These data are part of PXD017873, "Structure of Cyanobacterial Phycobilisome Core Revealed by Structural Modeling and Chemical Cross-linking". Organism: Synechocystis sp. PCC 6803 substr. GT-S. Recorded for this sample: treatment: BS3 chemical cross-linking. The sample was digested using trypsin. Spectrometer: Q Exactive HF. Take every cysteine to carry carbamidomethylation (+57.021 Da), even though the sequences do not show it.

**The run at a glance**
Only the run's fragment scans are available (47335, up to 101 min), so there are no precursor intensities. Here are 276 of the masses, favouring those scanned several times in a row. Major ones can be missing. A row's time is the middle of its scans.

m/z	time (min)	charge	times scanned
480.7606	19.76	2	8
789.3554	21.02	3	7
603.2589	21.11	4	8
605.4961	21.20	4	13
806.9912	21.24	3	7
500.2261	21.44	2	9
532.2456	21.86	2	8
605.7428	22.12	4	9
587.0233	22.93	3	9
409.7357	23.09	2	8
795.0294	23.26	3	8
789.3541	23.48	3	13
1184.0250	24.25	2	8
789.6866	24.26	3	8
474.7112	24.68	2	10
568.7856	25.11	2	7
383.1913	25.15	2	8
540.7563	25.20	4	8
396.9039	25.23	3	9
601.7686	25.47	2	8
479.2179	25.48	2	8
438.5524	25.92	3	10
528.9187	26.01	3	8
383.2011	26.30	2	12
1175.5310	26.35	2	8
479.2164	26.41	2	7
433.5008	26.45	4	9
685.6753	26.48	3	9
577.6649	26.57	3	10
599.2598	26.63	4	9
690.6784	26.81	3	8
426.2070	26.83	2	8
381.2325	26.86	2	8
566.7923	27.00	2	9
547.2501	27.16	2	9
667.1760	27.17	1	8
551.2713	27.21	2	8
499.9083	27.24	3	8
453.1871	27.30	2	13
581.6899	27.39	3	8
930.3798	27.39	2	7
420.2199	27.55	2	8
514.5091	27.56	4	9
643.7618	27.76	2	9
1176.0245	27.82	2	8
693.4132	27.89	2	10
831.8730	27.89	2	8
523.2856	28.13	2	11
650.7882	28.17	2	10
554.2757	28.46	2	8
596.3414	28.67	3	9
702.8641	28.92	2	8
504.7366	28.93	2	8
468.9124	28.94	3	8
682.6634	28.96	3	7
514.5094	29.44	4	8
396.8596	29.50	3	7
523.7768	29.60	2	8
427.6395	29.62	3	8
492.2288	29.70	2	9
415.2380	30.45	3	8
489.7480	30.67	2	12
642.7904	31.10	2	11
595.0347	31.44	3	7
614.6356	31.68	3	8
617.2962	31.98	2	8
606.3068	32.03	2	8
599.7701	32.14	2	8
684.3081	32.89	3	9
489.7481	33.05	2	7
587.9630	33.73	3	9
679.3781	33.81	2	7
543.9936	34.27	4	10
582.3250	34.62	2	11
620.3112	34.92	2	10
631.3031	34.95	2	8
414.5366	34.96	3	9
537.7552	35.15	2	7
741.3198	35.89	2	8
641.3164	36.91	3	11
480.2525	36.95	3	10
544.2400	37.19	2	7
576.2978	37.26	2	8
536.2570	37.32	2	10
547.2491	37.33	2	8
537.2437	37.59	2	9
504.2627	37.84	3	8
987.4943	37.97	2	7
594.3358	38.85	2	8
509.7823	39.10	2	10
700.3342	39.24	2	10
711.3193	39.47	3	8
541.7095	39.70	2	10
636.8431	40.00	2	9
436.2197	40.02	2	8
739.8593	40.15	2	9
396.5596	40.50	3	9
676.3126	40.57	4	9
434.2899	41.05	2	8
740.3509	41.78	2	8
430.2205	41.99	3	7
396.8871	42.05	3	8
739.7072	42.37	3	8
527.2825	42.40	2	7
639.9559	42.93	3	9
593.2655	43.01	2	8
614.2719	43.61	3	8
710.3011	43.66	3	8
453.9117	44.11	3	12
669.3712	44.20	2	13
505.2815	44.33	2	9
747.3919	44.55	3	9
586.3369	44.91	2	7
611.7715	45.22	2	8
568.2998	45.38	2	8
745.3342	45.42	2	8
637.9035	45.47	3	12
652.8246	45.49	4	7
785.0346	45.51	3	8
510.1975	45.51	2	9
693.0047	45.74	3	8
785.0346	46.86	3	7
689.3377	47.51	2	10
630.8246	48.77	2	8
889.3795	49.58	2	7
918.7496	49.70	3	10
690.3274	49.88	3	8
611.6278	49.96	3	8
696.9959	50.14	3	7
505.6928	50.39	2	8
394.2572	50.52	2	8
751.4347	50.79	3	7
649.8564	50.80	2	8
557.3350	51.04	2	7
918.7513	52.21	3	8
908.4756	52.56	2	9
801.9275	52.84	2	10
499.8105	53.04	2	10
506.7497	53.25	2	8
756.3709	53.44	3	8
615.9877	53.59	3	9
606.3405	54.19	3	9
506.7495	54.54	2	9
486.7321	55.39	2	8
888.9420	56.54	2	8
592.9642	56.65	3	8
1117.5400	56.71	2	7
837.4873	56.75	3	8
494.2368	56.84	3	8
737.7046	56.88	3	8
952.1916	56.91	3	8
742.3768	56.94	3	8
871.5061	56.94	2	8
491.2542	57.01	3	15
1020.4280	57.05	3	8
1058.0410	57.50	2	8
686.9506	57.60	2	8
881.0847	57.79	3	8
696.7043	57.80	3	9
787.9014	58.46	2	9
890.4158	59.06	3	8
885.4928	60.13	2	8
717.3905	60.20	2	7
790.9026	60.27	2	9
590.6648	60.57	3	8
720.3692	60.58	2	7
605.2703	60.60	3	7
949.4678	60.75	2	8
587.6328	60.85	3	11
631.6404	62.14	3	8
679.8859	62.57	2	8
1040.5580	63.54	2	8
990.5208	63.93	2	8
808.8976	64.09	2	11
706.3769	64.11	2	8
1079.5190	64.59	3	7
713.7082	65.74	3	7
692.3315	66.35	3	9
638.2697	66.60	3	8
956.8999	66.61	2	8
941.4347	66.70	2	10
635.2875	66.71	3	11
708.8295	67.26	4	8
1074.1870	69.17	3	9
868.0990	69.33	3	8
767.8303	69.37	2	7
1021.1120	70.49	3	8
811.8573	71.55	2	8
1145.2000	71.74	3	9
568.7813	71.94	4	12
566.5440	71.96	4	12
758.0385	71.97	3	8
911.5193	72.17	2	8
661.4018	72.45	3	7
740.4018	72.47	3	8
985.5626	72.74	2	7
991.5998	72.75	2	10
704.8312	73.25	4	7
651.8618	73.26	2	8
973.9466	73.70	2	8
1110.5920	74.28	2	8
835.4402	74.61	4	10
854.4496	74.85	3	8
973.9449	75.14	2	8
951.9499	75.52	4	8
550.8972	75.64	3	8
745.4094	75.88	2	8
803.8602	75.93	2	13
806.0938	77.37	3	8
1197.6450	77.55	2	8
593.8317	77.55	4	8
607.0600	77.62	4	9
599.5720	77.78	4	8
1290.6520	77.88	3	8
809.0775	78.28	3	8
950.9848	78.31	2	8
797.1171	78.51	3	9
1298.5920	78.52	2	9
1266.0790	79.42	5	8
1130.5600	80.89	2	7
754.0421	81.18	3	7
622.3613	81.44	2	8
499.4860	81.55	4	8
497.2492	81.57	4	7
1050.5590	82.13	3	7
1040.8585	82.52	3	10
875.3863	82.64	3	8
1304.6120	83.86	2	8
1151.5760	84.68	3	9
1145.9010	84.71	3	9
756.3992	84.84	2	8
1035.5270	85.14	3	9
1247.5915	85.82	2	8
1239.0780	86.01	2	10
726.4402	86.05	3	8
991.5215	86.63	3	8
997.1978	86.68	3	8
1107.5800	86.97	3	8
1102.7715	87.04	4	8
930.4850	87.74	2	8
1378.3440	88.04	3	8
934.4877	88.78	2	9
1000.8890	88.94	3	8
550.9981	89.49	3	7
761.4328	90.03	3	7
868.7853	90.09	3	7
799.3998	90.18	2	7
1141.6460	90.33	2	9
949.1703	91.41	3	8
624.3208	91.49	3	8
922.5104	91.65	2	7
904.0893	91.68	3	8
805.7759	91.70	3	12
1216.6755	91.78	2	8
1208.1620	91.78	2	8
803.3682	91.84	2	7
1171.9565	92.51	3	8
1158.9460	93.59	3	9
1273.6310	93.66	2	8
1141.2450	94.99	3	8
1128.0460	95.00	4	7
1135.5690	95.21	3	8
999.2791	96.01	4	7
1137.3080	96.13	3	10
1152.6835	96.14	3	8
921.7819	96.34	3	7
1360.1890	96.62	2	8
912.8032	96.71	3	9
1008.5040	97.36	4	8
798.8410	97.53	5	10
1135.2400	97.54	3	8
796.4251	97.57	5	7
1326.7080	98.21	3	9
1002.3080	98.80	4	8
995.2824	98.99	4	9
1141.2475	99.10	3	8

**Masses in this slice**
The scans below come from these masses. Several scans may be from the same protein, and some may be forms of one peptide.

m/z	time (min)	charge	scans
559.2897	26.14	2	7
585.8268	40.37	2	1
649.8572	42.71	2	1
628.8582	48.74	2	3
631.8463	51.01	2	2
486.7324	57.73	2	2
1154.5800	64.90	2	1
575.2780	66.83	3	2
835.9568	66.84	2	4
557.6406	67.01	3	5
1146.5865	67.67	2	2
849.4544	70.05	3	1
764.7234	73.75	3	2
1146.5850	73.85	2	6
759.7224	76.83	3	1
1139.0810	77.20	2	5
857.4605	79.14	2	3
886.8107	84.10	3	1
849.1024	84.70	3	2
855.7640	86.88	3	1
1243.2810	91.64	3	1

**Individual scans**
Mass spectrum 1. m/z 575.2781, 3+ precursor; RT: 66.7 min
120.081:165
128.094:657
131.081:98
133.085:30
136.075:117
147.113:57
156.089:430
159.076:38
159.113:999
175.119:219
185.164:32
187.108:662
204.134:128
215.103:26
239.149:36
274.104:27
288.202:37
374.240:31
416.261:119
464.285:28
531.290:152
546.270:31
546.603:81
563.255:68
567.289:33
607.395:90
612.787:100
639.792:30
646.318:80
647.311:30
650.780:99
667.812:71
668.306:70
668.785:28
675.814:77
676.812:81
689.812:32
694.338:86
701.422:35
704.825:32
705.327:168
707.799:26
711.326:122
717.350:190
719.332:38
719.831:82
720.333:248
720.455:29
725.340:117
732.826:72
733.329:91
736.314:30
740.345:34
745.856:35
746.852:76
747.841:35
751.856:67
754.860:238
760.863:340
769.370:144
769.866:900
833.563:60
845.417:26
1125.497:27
Annotated peaks: none made
Potential peptides: no peptide assigned

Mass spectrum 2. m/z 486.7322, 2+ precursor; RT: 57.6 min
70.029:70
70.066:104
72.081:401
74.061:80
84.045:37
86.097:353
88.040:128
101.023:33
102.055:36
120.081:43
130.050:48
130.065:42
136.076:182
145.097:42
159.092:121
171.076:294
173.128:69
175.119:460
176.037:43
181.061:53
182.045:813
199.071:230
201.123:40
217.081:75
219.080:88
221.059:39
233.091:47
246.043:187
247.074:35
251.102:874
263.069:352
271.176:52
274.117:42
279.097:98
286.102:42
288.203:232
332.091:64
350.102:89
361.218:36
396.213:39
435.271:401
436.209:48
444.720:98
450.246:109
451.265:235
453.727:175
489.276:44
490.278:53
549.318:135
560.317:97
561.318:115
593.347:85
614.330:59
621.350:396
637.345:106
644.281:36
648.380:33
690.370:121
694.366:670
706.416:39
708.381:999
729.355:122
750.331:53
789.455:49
Annotated peaks: y1 (175.119), y2 (288.203), y3 (451.265), y4 (637.345), y5 (694.366), b2 (279.097), y2-NH3 (271.176), a1 (88.040), a2 (251.102), immonium L/I (86.097), immonium Y (136.076), immonium W (159.092)
Potential peptides: {"DYGWYLR": "99%"}
From: Allophycocyanin subunit alpha-B (apcD, P72870)
Apparently also in the isolation window: DM[+15.9949]SWFLR [z=2] - b2 (263.069), b3 (350.102), y3 (435.271), y4 (621.350), y5 (708.381)

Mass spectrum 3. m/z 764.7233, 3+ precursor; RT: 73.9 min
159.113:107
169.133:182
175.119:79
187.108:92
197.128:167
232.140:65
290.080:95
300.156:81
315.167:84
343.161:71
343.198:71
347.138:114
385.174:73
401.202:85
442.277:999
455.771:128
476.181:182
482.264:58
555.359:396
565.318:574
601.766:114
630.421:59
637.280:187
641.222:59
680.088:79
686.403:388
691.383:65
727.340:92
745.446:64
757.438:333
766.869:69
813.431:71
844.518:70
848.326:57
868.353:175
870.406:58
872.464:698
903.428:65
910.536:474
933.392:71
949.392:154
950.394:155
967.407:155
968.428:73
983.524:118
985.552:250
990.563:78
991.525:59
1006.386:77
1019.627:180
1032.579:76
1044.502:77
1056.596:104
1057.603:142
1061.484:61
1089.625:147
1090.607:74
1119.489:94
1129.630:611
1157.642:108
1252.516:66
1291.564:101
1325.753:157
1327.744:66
Annotated peaks: y6 (630.421), y7 (745.446), y8 (844.518), y10 (1032.579), y11 (1129.630), y11²⁺ (565.318), y13 (1325.753), b5 (641.222), b7 (868.353), b8-CH4SO (903.428), b8-NH3 (950.394), NSL internal (315.167)
Potential peptides: {"EM[+15.9949]YNSLNVPVPGMVDAVTVLK": "90%"}
From: Allophycocyanin subunit alpha-B (apcD, P72870)

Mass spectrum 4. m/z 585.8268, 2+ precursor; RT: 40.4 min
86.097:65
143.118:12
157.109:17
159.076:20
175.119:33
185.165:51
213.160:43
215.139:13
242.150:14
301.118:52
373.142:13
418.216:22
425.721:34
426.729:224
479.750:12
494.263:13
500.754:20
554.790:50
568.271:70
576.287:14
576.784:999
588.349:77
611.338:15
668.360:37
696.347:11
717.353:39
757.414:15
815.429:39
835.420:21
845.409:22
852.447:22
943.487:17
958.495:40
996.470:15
Annotated peaks: y1 (175.119), y6 (717.353), y7 (845.409), y8 (958.495), y8²⁺ (479.750), b2 (213.160), y1-H2O (157.109), a2 (185.165), immonium L/I (86.097)
Potential peptides: {"VILQADDQLR": "80%"}
From: Allophycocyanin subunit alpha-B (apcD, P72870), if the peptide is right

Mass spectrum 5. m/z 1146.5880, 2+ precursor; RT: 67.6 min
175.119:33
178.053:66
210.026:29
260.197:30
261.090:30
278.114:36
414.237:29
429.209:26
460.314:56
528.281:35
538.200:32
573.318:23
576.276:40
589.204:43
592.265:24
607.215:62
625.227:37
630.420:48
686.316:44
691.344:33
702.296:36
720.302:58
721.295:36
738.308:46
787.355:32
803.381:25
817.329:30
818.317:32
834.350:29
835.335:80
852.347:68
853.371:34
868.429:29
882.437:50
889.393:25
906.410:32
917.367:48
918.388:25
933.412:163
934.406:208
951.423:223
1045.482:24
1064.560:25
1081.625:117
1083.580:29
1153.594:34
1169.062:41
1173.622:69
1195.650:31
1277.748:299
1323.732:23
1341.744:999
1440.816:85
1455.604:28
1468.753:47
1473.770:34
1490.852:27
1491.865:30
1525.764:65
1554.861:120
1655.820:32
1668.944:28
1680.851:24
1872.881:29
Annotated peaks: y2 (260.197), y4 (460.314), y6 (630.420), y11²⁺ (573.318), y13 (1341.744), y14 (1440.816), y15 (1554.861), b2 (261.090), b4 (538.200), b5 (625.227), b6 (738.308), b7 (852.347), b8 (951.423), y11-CH4SO (1081.625), y13-CH4SO (1277.748), y13-H2O (1323.732), y15-CH4SO (1490.852), b5-H2O (607.215), b6-H2O (720.302), b6-NH3 (721.295), b7-H2O (834.350), b7-NH3 (835.335), b8-H2O (933.412), b8-NH3 (934.406), YN internal (278.114), SLNV internal (414.237), NSLN internal (429.209), y15-CH4SO M+1 (1491.865)
Potential peptides: {"EMYNSLNVPVPGM[+15.9949]VDAVTVLK": "98%"}
From: Allophycocyanin subunit alpha-B (apcD, P72870)

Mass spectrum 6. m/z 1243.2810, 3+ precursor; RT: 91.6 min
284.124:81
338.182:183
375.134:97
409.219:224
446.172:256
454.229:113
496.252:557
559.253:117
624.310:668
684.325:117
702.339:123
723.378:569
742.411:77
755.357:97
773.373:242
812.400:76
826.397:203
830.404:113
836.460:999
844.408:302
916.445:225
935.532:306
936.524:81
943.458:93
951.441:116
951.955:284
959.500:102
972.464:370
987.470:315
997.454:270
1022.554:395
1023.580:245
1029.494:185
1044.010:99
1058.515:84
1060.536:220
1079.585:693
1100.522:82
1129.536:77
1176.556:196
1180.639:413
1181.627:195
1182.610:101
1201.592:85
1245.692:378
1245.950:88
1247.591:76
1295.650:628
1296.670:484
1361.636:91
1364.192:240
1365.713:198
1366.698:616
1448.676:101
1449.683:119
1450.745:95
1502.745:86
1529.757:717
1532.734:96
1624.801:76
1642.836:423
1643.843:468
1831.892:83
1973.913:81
Annotated peaks: y2 (338.182), y3 (409.219), y4 (496.252), y5 (624.310), y6 (723.378), y7 (836.460), y8 (935.532), y9 (1022.554), y10 (1079.585), y11 (1180.639), y12 (1295.650), y13 (1366.698), y14 (1529.757), y15 (1642.836), b7 (702.339), b8 (773.373), b9 (844.408), b10 (972.464), b11 (1029.494), b12 (1176.556), b13 (1247.591), b14 (1361.636), b15 (1448.676), b5-H2O (454.229), b7-H2O (684.325), b8-H2O (755.357), b9-H2O (826.397), PDA internal (284.124), b15 M+1 (1449.683), y15 M+1 (1643.843)
Potential peptides: {"AATLDTEAAQGFANSPDAVAAILYADTGSVLVQSAYR": "99%"}
From: Periplasmic binding protein of ABC transporter for natural amino acids (natB, Q55387)

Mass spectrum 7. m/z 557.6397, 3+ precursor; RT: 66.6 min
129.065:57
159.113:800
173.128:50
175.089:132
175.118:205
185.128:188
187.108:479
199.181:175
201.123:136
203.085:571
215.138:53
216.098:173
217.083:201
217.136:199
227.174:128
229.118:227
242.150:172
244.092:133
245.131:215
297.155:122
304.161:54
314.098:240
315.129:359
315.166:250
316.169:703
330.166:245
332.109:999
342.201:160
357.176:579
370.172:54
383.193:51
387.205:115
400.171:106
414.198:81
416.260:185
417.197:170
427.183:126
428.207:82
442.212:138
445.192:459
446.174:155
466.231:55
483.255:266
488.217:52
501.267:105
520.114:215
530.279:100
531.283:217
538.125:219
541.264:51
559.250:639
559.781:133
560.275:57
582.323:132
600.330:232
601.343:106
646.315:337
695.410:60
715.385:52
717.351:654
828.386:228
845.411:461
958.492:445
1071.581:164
Annotated peaks: y1 (175.118), y3 (416.260), y4 (531.283), y5 (646.315), y6 (717.351), y7 (845.411), y8 (958.492), y9 (1071.581), b2 (187.108), b5 (501.267), b6 (600.330), y7-NH3 (828.386), y7-H2O²⁺ (414.198), b5-H2O (483.255), b6-H2O (582.323), b7-H2O (695.410), a2 (159.113), VSQ-H2O internal (297.155), QAD internal (315.129), VSQ internal (315.166), DQL internal (357.176)
Potential peptides: {"SVVSQVILQADDQLR": "99%"}
From: Allophycocyanin subunit alpha-B (apcD, P72870)

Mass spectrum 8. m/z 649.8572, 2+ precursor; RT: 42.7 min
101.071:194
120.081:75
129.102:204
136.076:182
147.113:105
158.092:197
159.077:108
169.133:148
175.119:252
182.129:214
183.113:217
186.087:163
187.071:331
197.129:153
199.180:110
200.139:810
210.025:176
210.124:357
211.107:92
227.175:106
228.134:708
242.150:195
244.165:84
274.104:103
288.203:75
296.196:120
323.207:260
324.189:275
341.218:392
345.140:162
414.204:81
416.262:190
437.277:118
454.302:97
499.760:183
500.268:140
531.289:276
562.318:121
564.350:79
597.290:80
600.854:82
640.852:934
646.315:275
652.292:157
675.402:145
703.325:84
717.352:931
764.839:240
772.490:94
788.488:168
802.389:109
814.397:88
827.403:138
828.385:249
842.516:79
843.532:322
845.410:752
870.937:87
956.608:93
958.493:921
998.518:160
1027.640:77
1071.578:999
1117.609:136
Relative to scan 7, this peptide measures about 372.20 Da lighter. The peaks in common include scan 7's y1, y3, y4, y5, y6, y7, y8 and y9. Moved by the same mass: that scan's b6 to 228.134 (b2 here).
Annotated peaks: y1 (175.119), y2 (288.203), y3 (416.262), y4 (531.289), y5 (646.315), y6 (717.352), y7 (845.410), y8 (958.493), y9 (1071.578), b2 (228.134), b3 (341.218), b4 (454.302), y1-NH3 (158.092), y7-H2O (827.403), y7-NH3 (828.385), y7-H2O²⁺ (414.204), b2-H2O (210.124), b2-NH3 (211.107), b3-H2O (323.207), b3-NH3 (324.189), b4-NH3 (437.277), b5-H2O (564.350), a1 (101.071), a2 (200.139), precursor-H2O²⁺ (640.852), AD-CO internal (159.077), AD internal (187.071), IL-CO internal (199.180), IL internal (227.175), LQ internal (242.150)
Potential peptides: {"QVILQADDQLR": "99%"}
From: Allophycocyanin subunit alpha-B (apcD, P72870)

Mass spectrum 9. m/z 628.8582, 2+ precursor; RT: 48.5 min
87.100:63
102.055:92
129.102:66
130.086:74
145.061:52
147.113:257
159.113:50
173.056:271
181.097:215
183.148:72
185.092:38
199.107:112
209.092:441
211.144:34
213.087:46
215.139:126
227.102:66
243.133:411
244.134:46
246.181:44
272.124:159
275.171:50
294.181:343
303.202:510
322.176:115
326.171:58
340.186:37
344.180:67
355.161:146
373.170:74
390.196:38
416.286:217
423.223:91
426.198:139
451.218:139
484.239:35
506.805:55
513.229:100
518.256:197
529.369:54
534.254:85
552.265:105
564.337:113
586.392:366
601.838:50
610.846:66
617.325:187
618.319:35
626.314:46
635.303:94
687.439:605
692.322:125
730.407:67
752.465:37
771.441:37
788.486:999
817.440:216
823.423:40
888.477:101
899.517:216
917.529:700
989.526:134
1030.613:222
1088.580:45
Annotated peaks: y1 (147.113), y2 (246.181), y3 (303.202), y4 (416.286), y5 (529.369), y6 (586.392), y7 (687.439), y8 (788.486), y9 (917.529), y10 (1030.613), y11²⁺ (564.337), b2 (227.102), b3 (340.186), y1-H2O (129.102), y1-NH3 (130.086), y9-H2O (899.517), y10-H2O²⁺ (506.805), b2-H2O (209.092), b3-H2O (322.176), b4-H2O (451.218), b5-H2O (552.265), b8-H2O (823.423), a1 (102.055), a2 (199.107), PI-CO internal (183.148), PI internal (211.144), IE-CO internal (215.139), IE internal (243.133), IET-H2O internal (326.171), IET internal (344.180)
Potential peptides: {"EPIETTGLIGVK": "99%"}
From: Allophycocyanin subunit alpha-B (apcD, P72870)

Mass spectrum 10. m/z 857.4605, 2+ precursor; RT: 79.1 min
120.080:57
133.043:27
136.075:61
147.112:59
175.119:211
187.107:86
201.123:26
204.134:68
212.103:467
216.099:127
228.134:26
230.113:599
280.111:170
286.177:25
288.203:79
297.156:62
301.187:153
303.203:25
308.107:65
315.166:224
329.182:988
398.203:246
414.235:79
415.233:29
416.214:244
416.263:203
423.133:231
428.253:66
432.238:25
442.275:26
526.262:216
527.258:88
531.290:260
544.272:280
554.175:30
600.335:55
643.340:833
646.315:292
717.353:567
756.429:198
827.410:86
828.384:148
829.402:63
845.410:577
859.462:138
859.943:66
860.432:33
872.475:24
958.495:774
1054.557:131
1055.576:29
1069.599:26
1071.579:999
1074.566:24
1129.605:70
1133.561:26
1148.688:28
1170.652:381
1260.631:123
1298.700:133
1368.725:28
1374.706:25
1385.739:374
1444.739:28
Against scan 7, the neutral mass is about 43.01 Da heavier. The peaks in common include that scan's y1, y3, y4, y5, y6, y7, y8 and y9. Shifted by that mass: that scan's b2 to 230.113, b5 to 544.272, b6 to 643.340.
Annotated peaks: y1 (175.119), y2 (288.203), y3 (416.263), y4 (531.290), y5 (646.315), y6 (717.353), y7 (845.410), y8 (958.495), y9 (1071.579), y10 (1170.652), y11 (1298.700), y12 (1385.739), b2 (230.113), b3 (329.182), b4 (416.214), b5 (544.272), b6 (643.340), b7 (756.429), y7-NH3 (828.384), y9-NH3 (1054.557), b2-H2O (212.103), b4-H2O (398.203), b5-H2O (526.262), a3 (301.187), VS internal (187.107), SQ internal (216.099), QV internal (228.134), VVS internal (286.177), VSQ-H2O internal (297.156), VSQ internal (315.166), VVSQ internal (414.235), SQVI internal (428.253)
Potential peptides: {"[+43.0058]-SVVSQVILQADDQLR": "90%"}
From: Allophycocyanin subunit alpha-B (apcD, P72870)

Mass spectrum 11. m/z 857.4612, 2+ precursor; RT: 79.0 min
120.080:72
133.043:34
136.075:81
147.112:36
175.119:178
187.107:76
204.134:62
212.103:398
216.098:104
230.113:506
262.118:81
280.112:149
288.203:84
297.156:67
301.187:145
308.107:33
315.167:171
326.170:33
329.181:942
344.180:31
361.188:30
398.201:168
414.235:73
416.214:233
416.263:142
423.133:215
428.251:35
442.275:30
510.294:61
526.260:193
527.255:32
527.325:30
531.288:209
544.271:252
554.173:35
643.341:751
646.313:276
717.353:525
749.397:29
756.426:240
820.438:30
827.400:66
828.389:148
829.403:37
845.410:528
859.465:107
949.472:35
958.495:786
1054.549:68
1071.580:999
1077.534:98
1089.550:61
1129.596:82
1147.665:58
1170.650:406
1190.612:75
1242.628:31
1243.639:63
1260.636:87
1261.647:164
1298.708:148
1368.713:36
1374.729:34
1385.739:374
Same precursor as scan 10 and at about the same time. Recurring here: that scan's y5, y6, y7, y8, y9, y10, y11 and y12.
Annotated peaks: y1 (175.119), y2 (288.203), y3 (416.263), y4 (531.288), y5 (646.313), y6 (717.353), y7 (845.410), y8 (958.495), y9 (1071.580), y10 (1170.650), y11 (1298.708), y12 (1385.739), b2 (230.113), b3 (329.181), b4 (416.214), b5 (544.271), b6 (643.341), b7 (756.426), y7-H2O (827.400), y7-NH3 (828.389), y9-NH3 (1054.549), y12-NH3 (1368.713), b2-H2O (212.103), b4-H2O (398.201), b5-H2O (526.260), a3 (301.187), VS internal (187.107), SQ internal (216.098), VSQ-H2O internal (297.156), VSQ internal (315.167), VVSQ internal (414.235), SQVI internal (428.251)
Potential peptides: {"[+43.0058]-SVVSQVILQADDQLR": "90%"}
From: Allophycocyanin subunit alpha-B (apcD, P72870)

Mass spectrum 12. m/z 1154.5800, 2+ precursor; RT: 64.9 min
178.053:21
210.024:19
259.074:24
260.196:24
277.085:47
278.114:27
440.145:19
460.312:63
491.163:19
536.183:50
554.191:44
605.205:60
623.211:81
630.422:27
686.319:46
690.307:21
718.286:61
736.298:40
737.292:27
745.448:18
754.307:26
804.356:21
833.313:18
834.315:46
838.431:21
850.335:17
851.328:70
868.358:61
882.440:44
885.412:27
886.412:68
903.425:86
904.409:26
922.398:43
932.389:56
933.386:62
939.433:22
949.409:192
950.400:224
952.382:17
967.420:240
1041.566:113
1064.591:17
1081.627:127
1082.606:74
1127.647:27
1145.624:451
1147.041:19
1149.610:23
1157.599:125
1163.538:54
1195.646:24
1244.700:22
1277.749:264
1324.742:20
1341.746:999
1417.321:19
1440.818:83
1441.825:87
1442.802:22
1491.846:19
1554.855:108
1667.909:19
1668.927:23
Relative to scan 5, the neutral mass is about 15.98 Da heavier. Shared peaks include that scan's y2, y4, y6, y13, y14 and y15. Moved by the same mass: that scan's b4 to 554.191, b6 to 754.307, b8 to 967.420.
Annotated peaks: y2 (260.196), y4 (460.312), y6 (630.422), y7 (745.448), y11 (1145.624), y12 (1244.700), y13 (1341.746), y14 (1440.818), y15 (1554.855), b2 (277.085), b3 (440.145), b4 (554.191), b6 (754.307), b7 (868.358), b8 (967.420), b10 (1163.538), y11-CH4SO (1081.627), y13-CH4SO (1277.749), b2-H2O (259.074), b4-H2O (536.183), b5-H2O (623.211), b6-CH4SO (690.307), b6-H2O (736.298), b7-CH4SO (804.356), b7-H2O (850.335), b7-NH3 (851.328), b8-CH4SO (903.425), b8-H2O (949.409), b8-NH3 (950.400), YN internal (278.114), y14 M+1 (1441.825)
Potential peptides: {"EM[+15.9949]YNSLNVPVPGM[+15.9949]VDAVTVLK": "98%"}
From: Allophycocyanin subunit alpha-B (apcD, P72870)

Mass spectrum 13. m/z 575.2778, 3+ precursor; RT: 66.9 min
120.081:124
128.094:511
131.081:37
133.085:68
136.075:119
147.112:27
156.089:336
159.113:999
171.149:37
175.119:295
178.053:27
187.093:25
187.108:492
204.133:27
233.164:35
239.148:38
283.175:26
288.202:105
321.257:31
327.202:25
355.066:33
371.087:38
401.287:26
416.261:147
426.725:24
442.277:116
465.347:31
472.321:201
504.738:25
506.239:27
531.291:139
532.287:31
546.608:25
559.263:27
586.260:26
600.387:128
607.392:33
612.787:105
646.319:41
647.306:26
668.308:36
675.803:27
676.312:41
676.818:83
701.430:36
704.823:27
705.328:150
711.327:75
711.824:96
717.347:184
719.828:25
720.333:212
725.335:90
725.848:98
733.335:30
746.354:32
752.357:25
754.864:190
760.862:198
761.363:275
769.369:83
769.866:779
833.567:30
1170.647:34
Annotated peaks: none made
Potential peptides: unknown

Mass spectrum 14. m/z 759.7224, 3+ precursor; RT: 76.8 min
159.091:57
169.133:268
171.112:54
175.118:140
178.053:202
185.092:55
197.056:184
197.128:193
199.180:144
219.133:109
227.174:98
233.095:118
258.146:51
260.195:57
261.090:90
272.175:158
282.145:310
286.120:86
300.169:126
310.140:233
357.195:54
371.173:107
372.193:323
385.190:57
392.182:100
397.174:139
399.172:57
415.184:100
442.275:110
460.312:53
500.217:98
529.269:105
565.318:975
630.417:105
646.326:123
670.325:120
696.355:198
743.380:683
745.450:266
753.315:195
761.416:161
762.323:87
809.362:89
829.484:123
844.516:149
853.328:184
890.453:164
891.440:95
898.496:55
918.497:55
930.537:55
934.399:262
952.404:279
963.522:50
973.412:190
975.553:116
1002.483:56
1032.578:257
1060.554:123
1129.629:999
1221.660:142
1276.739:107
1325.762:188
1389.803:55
Annotated peaks: y2 (260.195), y4 (460.312), y6 (630.417), y7 (745.450), y8 (844.516), y9 (975.553), y10 (1032.578), y11 (1129.629), y11²⁺ (565.318), y13 (1325.762), b2 (261.090), b7 (853.328), b8 (952.404), y15-NH3²⁺ (761.416), y18-H2O²⁺ (918.497), b8-H2O (934.399), a2 (233.095), VP-CO internal (169.133), AV internal (171.112), VP internal (197.128), PGM internal (286.120), VPGM internal (385.190), PGMVD internal (500.217)
Potential peptides: {"EMYN[+0.9840]SLNVPVPGMVDAVTVLK": "50%", "EMYNSLN[+0.9840]VPVPGMVDAVTVLK": "45%"}
Too few site-determining ions to place the modification firmly.
From: Allophycocyanin subunit alpha-B (apcD, P72870)

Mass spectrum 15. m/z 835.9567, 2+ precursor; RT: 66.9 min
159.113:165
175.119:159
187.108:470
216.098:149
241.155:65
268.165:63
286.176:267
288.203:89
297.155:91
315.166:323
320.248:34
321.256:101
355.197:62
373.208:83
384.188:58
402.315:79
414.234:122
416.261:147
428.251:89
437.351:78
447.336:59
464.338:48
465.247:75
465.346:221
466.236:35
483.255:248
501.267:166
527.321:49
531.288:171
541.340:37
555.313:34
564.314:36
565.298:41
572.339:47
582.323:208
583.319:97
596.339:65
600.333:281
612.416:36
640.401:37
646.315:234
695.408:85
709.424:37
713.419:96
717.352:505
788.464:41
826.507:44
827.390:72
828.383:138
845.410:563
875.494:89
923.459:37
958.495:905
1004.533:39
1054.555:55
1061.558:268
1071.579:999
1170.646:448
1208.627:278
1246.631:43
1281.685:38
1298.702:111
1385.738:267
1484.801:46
Same neutral mass as scan 7, at another charge and at about the same time. The peaks in common include scan 7's y1, y3, y4, y5, y6, y7, y8 and y9.
Annotated peaks: y1 (175.119), y2 (288.203), y3 (416.261), y4 (531.288), y5 (646.315), y6 (717.352), y7 (845.410), y8 (958.495), y9 (1071.579), y10 (1170.646), y11 (1298.702), y12 (1385.738), y13 (1484.801), b2 (187.108), b3 (286.176), b4 (373.208), b5 (501.267), b6 (600.333), b7 (713.419), b8 (826.507), y7-NH3 (828.383), y9-NH3 (1054.555), y11-NH3 (1281.685), b3-H2O (268.165), b4-H2O (355.197), b5-H2O (483.255), b6-H2O (582.323), b7-H2O (695.408), a2 (159.113), a6 (572.339), SQ internal (216.098), VSQ-H2O internal (297.155), VSQ internal (315.166), VVSQ internal (414.234), SQVI internal (428.251)
Potential peptides: {"SVVSQVILQADDQLR": "99%"}
From: Allophycocyanin subunit alpha-B (apcD, P72870)

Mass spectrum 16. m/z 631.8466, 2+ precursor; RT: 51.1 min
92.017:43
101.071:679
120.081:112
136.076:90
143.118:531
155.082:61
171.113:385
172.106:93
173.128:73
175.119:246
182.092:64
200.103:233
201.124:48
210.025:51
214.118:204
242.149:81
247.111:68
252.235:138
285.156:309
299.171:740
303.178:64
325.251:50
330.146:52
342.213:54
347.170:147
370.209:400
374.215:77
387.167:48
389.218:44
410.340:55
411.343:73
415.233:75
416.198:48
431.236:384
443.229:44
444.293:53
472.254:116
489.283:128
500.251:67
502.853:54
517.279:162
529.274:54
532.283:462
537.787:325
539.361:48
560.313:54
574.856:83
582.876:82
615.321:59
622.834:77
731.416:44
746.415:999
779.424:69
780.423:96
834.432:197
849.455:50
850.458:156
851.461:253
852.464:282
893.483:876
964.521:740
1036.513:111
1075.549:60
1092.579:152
Annotated peaks: y1 (175.119), y2 (303.178), y3 (374.215), y4 (431.236), y5 (532.283), y7 (746.415), y8 (893.483), y9 (964.521), y10 (1092.579), b2 (171.113), b3 (299.171), b4 (370.209), b5 (517.279), b7 (731.416), y6-H2O (615.321), y10-NH3 (1075.549), y10-H2O²⁺ (537.787), b5-NH3 (500.251), a2 (143.118), a4 (342.213), a5 (489.283), QA-CO internal (172.106), QA internal (200.103), IQ internal (242.149), QAF internal (347.170), immonium Q (101.071), immonium F (120.081)
Potential peptides: {"GIQAFLTTGAQR": "99%"}
From: Allophycocyanin subunit alpha-B (apcD, P72870)

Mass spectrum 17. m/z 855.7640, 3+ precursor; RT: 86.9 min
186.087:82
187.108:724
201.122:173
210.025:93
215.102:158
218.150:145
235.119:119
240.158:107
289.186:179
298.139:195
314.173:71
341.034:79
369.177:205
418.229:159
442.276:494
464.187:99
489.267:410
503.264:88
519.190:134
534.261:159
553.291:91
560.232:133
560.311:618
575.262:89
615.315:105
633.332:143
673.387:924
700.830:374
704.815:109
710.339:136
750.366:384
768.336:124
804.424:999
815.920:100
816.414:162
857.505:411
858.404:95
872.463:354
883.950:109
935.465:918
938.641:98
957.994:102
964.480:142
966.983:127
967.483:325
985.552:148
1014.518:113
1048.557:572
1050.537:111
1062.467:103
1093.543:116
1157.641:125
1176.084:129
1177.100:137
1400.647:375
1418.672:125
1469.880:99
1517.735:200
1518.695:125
Annotated peaks: y2 (218.150), y3 (289.186), y4 (418.229), y5 (489.267), y6 (560.311), y7 (673.387), y8 (804.424), y9 (935.465), y10 (1048.557), y18²⁺ (966.983), y22²⁺ (1176.084), b2 (215.102), b5 (534.261), b6 (633.332), b13 (1418.672), b14 (1517.735), b15²⁺ (815.920), y2-NH3 (201.122), y18-H2O²⁺ (957.994), b3-H2O (298.139), b4-H2O (369.177), b6-H2O (615.315), b13-H2O (1400.647), b13-H2O²⁺ (700.830), b14-H2O²⁺ (750.366), a2 (187.108), PH internal (235.119), b15²⁺ M+1 (816.414)
Potential peptides: {"DVTAFVPHTYDATVLMMLAAEAAK": "99%"}
From: Periplasmic binding protein of ABC transporter for natural amino acids (natB, Q55387)

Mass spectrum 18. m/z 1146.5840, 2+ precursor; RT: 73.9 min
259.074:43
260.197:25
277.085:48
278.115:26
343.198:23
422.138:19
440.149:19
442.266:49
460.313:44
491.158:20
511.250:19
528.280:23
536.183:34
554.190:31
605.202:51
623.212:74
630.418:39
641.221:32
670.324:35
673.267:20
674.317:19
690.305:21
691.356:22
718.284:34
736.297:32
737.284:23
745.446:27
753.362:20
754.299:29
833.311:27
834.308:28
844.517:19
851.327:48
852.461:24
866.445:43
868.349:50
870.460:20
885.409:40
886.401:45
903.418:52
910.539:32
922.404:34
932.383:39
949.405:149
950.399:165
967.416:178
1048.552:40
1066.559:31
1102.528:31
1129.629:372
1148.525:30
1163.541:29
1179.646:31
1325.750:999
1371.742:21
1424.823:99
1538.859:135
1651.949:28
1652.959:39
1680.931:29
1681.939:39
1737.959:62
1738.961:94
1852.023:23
The same neutral mass as scan 3, in a different charge state and at about the same time. Shared peaks include that scan's b5, b7, y6, y7, y8, y11 and y13.
Annotated peaks: y2 (260.197), y4 (460.313), y6 (630.418), y7 (745.446), y8 (844.517), y11 (1129.629), y13 (1325.750), y14 (1424.823), y15 (1538.859), y16 (1651.949), y17 (1738.961), b2 (277.085), b3 (440.149), b4 (554.190), b5 (641.221), b6 (754.299), b7 (868.349), b8 (967.416), b10 (1163.541), b2-H2O (259.074), b3-H2O (422.138), b4-H2O (536.183), b5-H2O (623.212), b6-CH4SO (690.305), b6-H2O (736.297), b6-NH3 (737.284), b7-NH3 (851.327), b8-CH4SO (903.418), b8-H2O (949.405), b8-NH3 (950.399), YN internal (278.115), y16 M+1 (1652.959)
Potential peptides: {"EM[+15.9949]YNSLNVPVPGMVDAVTVLK": "99%"}
From: Allophycocyanin subunit alpha-B (apcD, P72870)

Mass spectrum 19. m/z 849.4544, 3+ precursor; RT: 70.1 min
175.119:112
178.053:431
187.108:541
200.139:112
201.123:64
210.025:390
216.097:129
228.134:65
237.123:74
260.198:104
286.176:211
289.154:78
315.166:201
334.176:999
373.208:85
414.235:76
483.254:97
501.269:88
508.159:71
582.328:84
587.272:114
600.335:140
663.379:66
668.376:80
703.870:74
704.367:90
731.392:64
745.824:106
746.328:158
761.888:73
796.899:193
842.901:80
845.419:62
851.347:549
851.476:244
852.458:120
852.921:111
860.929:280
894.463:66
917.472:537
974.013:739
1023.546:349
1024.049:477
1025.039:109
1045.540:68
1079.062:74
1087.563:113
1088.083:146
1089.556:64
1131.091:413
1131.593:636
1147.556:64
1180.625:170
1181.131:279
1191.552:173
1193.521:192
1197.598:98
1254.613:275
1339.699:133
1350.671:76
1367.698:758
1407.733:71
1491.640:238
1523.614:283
Relative to scan 15, the neutral mass is about 875.44 Da heavier. The peaks in common include scan 15's b2, b3, b4, b5 and b6.
Annotated peaks: y2 (260.198), y7 (731.392), y8 (894.463), y10²⁺ (582.328), y12²⁺ (703.870), y14²⁺ (796.899), y15²⁺ (860.929), y16²⁺ (917.472), y17²⁺ (974.013), y18²⁺ (1023.546), y20²⁺ (1131.091), y21²⁺ (1180.625), b2 (187.108), b3 (286.176), b4 (373.208), b5 (501.269), b6 (600.335), y19-NH3²⁺ (1079.062), b5-H2O (483.254), VSQ internal (315.166), VVSQ internal (414.235), y12²⁺ M+1 (704.367), y18²⁺ M+1 (1024.049), y20²⁺ M+1 (1131.593), y21²⁺ M+1 (1181.131)
Potential peptides: {"SVVSQVILQADDQLRYPTSGELK": "99%"}
From: Allophycocyanin subunit alpha-B (apcD, P72870)

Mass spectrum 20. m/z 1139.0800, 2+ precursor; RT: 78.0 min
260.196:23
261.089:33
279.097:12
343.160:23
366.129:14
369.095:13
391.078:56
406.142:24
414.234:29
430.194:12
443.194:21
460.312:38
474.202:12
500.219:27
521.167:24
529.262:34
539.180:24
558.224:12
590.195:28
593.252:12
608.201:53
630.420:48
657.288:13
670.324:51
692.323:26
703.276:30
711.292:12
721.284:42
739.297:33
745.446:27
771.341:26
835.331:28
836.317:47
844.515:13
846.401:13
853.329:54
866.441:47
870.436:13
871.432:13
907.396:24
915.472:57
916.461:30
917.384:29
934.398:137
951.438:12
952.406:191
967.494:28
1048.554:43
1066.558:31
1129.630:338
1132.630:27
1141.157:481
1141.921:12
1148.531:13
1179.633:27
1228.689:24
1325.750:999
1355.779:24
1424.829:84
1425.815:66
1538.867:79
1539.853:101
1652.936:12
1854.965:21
Compared with scan 3, the neutral mass is about 15.00 Da lighter. Shared peaks include scan 3's y6, y7, y8, y11 and y13.
Annotated peaks: y2 (260.196), y4 (460.312), y6 (630.420), y7 (745.446), y8 (844.515), y11 (1129.630), y12 (1228.689), y13 (1325.750), y14 (1424.829), y15 (1538.867), b2 (261.089), b4 (539.180), b6 (739.297), b8 (952.406), b10 (1148.531), b3-H2O (406.142), b4-H2O (521.167), b5-H2O (608.201), b6-H2O (721.284), b7-H2O (835.331), b7-NH3 (836.317), b8-H2O (934.398), YN[+0.9840] internal (279.097), YN[+0.9840]S internal (366.129), SLNV internal (414.234), N[+0.9840]SLN internal (430.194), PGMVD internal (500.219)
Potential peptides: {"EMYN[+0.9840]SLNVPVPGMVDAVTVLK": "99%"}
From: Allophycocyanin subunit alpha-B (apcD, P72870)

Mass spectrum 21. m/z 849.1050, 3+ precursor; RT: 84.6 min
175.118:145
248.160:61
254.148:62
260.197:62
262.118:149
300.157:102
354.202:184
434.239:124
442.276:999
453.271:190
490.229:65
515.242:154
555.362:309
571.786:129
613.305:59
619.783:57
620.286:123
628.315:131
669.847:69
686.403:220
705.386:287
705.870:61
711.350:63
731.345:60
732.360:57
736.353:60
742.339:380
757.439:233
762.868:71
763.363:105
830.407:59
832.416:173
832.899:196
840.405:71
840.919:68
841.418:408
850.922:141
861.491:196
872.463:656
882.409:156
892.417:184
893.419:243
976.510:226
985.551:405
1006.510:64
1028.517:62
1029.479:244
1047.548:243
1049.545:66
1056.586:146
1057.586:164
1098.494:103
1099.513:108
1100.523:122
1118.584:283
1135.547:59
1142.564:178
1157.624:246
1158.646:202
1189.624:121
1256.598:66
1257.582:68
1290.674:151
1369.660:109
Annotated peaks: y2 (248.160), y3 (434.239), y6 (705.386), y8 (861.491), y9 (976.510), y10 (1047.548), y11 (1118.584), y12 (1189.624), y13 (1290.674), b8 (882.409), b9 (1029.479), b9²⁺ (515.242), b10 (1142.564), b10²⁺ (571.786), b12-H2O²⁺ (669.847)
Potential peptides: {"IHFSPDGQFLLTAAADGVGTLWTK": "99%"}
From: WD repeat-containing protein slr1409 (slr1409, P73594)

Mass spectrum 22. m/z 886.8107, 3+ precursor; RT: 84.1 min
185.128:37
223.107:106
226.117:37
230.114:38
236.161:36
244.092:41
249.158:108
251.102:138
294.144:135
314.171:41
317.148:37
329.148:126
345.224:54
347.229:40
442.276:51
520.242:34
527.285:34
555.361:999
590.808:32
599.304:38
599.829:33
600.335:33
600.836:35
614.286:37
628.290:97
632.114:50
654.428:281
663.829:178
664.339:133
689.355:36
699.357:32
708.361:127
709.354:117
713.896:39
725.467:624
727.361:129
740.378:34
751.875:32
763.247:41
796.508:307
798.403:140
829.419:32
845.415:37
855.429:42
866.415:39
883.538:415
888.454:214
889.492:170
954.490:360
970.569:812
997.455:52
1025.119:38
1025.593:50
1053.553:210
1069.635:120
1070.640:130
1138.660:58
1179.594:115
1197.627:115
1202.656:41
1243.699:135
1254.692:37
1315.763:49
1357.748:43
Annotated peaks: y3 (345.224), y5 (555.361), y6 (654.428), y7 (725.467), y8 (796.508), y9 (883.538), y9²⁺ (442.276), y10 (970.569), y11 (1069.635), y13 (1243.699), b2 (185.128), b3 (314.171), b6 (628.290), b7 (727.361), b8 (798.403), b9 (855.429), b10 (954.490), b11 (1053.553), b13 (1197.627), y12-H2O (1138.660), b7-H2O (709.354), b13-H2O (1179.594), SAA internal (230.114), DQ internal (244.092), SSAA internal (317.148), y11 M+1 (1070.640)
Potential peptides: {"LAEADQVAGVVGSFASSVSSAAVPIAVR": "99%"}
From: Periplasmic binding protein of ABC transporter for natural amino acids (natB, Q55387)

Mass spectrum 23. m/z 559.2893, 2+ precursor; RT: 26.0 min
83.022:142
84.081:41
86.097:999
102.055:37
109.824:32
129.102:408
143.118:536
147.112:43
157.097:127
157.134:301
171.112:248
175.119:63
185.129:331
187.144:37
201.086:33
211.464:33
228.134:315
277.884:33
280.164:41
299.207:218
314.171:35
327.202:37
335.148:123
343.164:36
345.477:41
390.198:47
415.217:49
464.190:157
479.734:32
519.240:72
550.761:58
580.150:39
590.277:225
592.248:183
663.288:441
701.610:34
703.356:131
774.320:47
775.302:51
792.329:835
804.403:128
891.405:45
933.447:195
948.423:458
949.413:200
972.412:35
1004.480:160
Annotated peaks: y1 (147.112), y3 (390.198), y4 (519.240), y5 (590.277), y6 (703.356), y7 (804.403), y8 (933.447), y9 (1004.480), b2 (185.129), b3 (314.171), b4 (415.217), y1-H2O (129.102), a2 (157.134), immonium K-NH3 (84.081), immonium L/I (86.097), immonium E (102.055)
Potential peptides: {"IAETLAENEK": "99%"}
From: Allophycocyanin subunit alpha-B (apcD, P72870)
Apparently also in the isolation window: GLGVEAQECR [z=2] - b2 (171.112), y1 (175.119), b3 (228.134), b4 (327.202), y2 (335.148), y3 (464.190), y4 (592.248), y5 (663.288), y6 (792.329), y8 (948.423)

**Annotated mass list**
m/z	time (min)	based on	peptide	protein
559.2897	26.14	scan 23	IAETLAENEK	apcD
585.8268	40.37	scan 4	VILQADDQLR (uncertain)	apcD, if the peptide is right
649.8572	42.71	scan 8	QVILQADDQLR	apcD
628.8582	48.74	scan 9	EPIETTGLIGVK	apcD
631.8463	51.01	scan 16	GIQAFLTTGAQR	apcD
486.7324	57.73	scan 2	DYGWYLR	apcD
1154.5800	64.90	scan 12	EM[+15.9949]YNSLNVPVPGM[+15.9949]VDAVTVLK	apcD
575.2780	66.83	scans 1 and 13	not assigned	-
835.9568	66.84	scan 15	SVVSQVILQADDQLR	apcD
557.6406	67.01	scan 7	SVVSQVILQADDQLR	apcD
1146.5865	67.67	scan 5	EMYNSLNVPVPGM[+15.9949]VDAVTVLK	apcD
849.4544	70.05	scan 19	SVVSQVILQADDQLRYPTSGELK	apcD
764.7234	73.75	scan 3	EM[+15.9949]YNSLNVPVPGMVDAVTVLK	apcD
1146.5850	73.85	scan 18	EM[+15.9949]YNSLNVPVPGMVDAVTVLK	apcD
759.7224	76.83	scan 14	EMYN[+0.9840]SLNVPVPGMVDAVTVLK (site uncertain)	apcD
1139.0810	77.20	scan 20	EMYN[+0.9840]SLNVPVPGMVDAVTVLK	apcD
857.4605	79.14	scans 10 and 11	[+43.0058]-SVVSQVILQADDQLR	apcD
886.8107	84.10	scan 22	LAEADQVAGVVGSFASSVSSAAVPIAVR	natB
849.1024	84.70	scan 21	IHFSPDGQFLLTAAADGVGTLWTK	slr1409
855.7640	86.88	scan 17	DVTAFVPHTYDATVLMMLAAEAAK	natB
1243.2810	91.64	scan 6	AATLDTEAAQGFANSPDAVAAILYADTGSVLVQSAYR	natB

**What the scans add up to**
- Scans 2, 3, 5, 7, 8, 9, 10, 11, 12, 14, 15, 16, 18, 19, 20 and 23: 8 peptides of Allophycocyanin subunit alpha-B (apcD, P72870). These scans cover residues 2-36, 39-48, 84-90 and 102-134 of its 161 residues. Scan 4 may belong here too.
- Scans 6, 17 and 22: 3 peptides of Periplasmic binding protein of ABC transporter for natural amino acids (natB, Q55387). These scans cover residues 127-154, 249-285 and 349-372 of its 454 residues.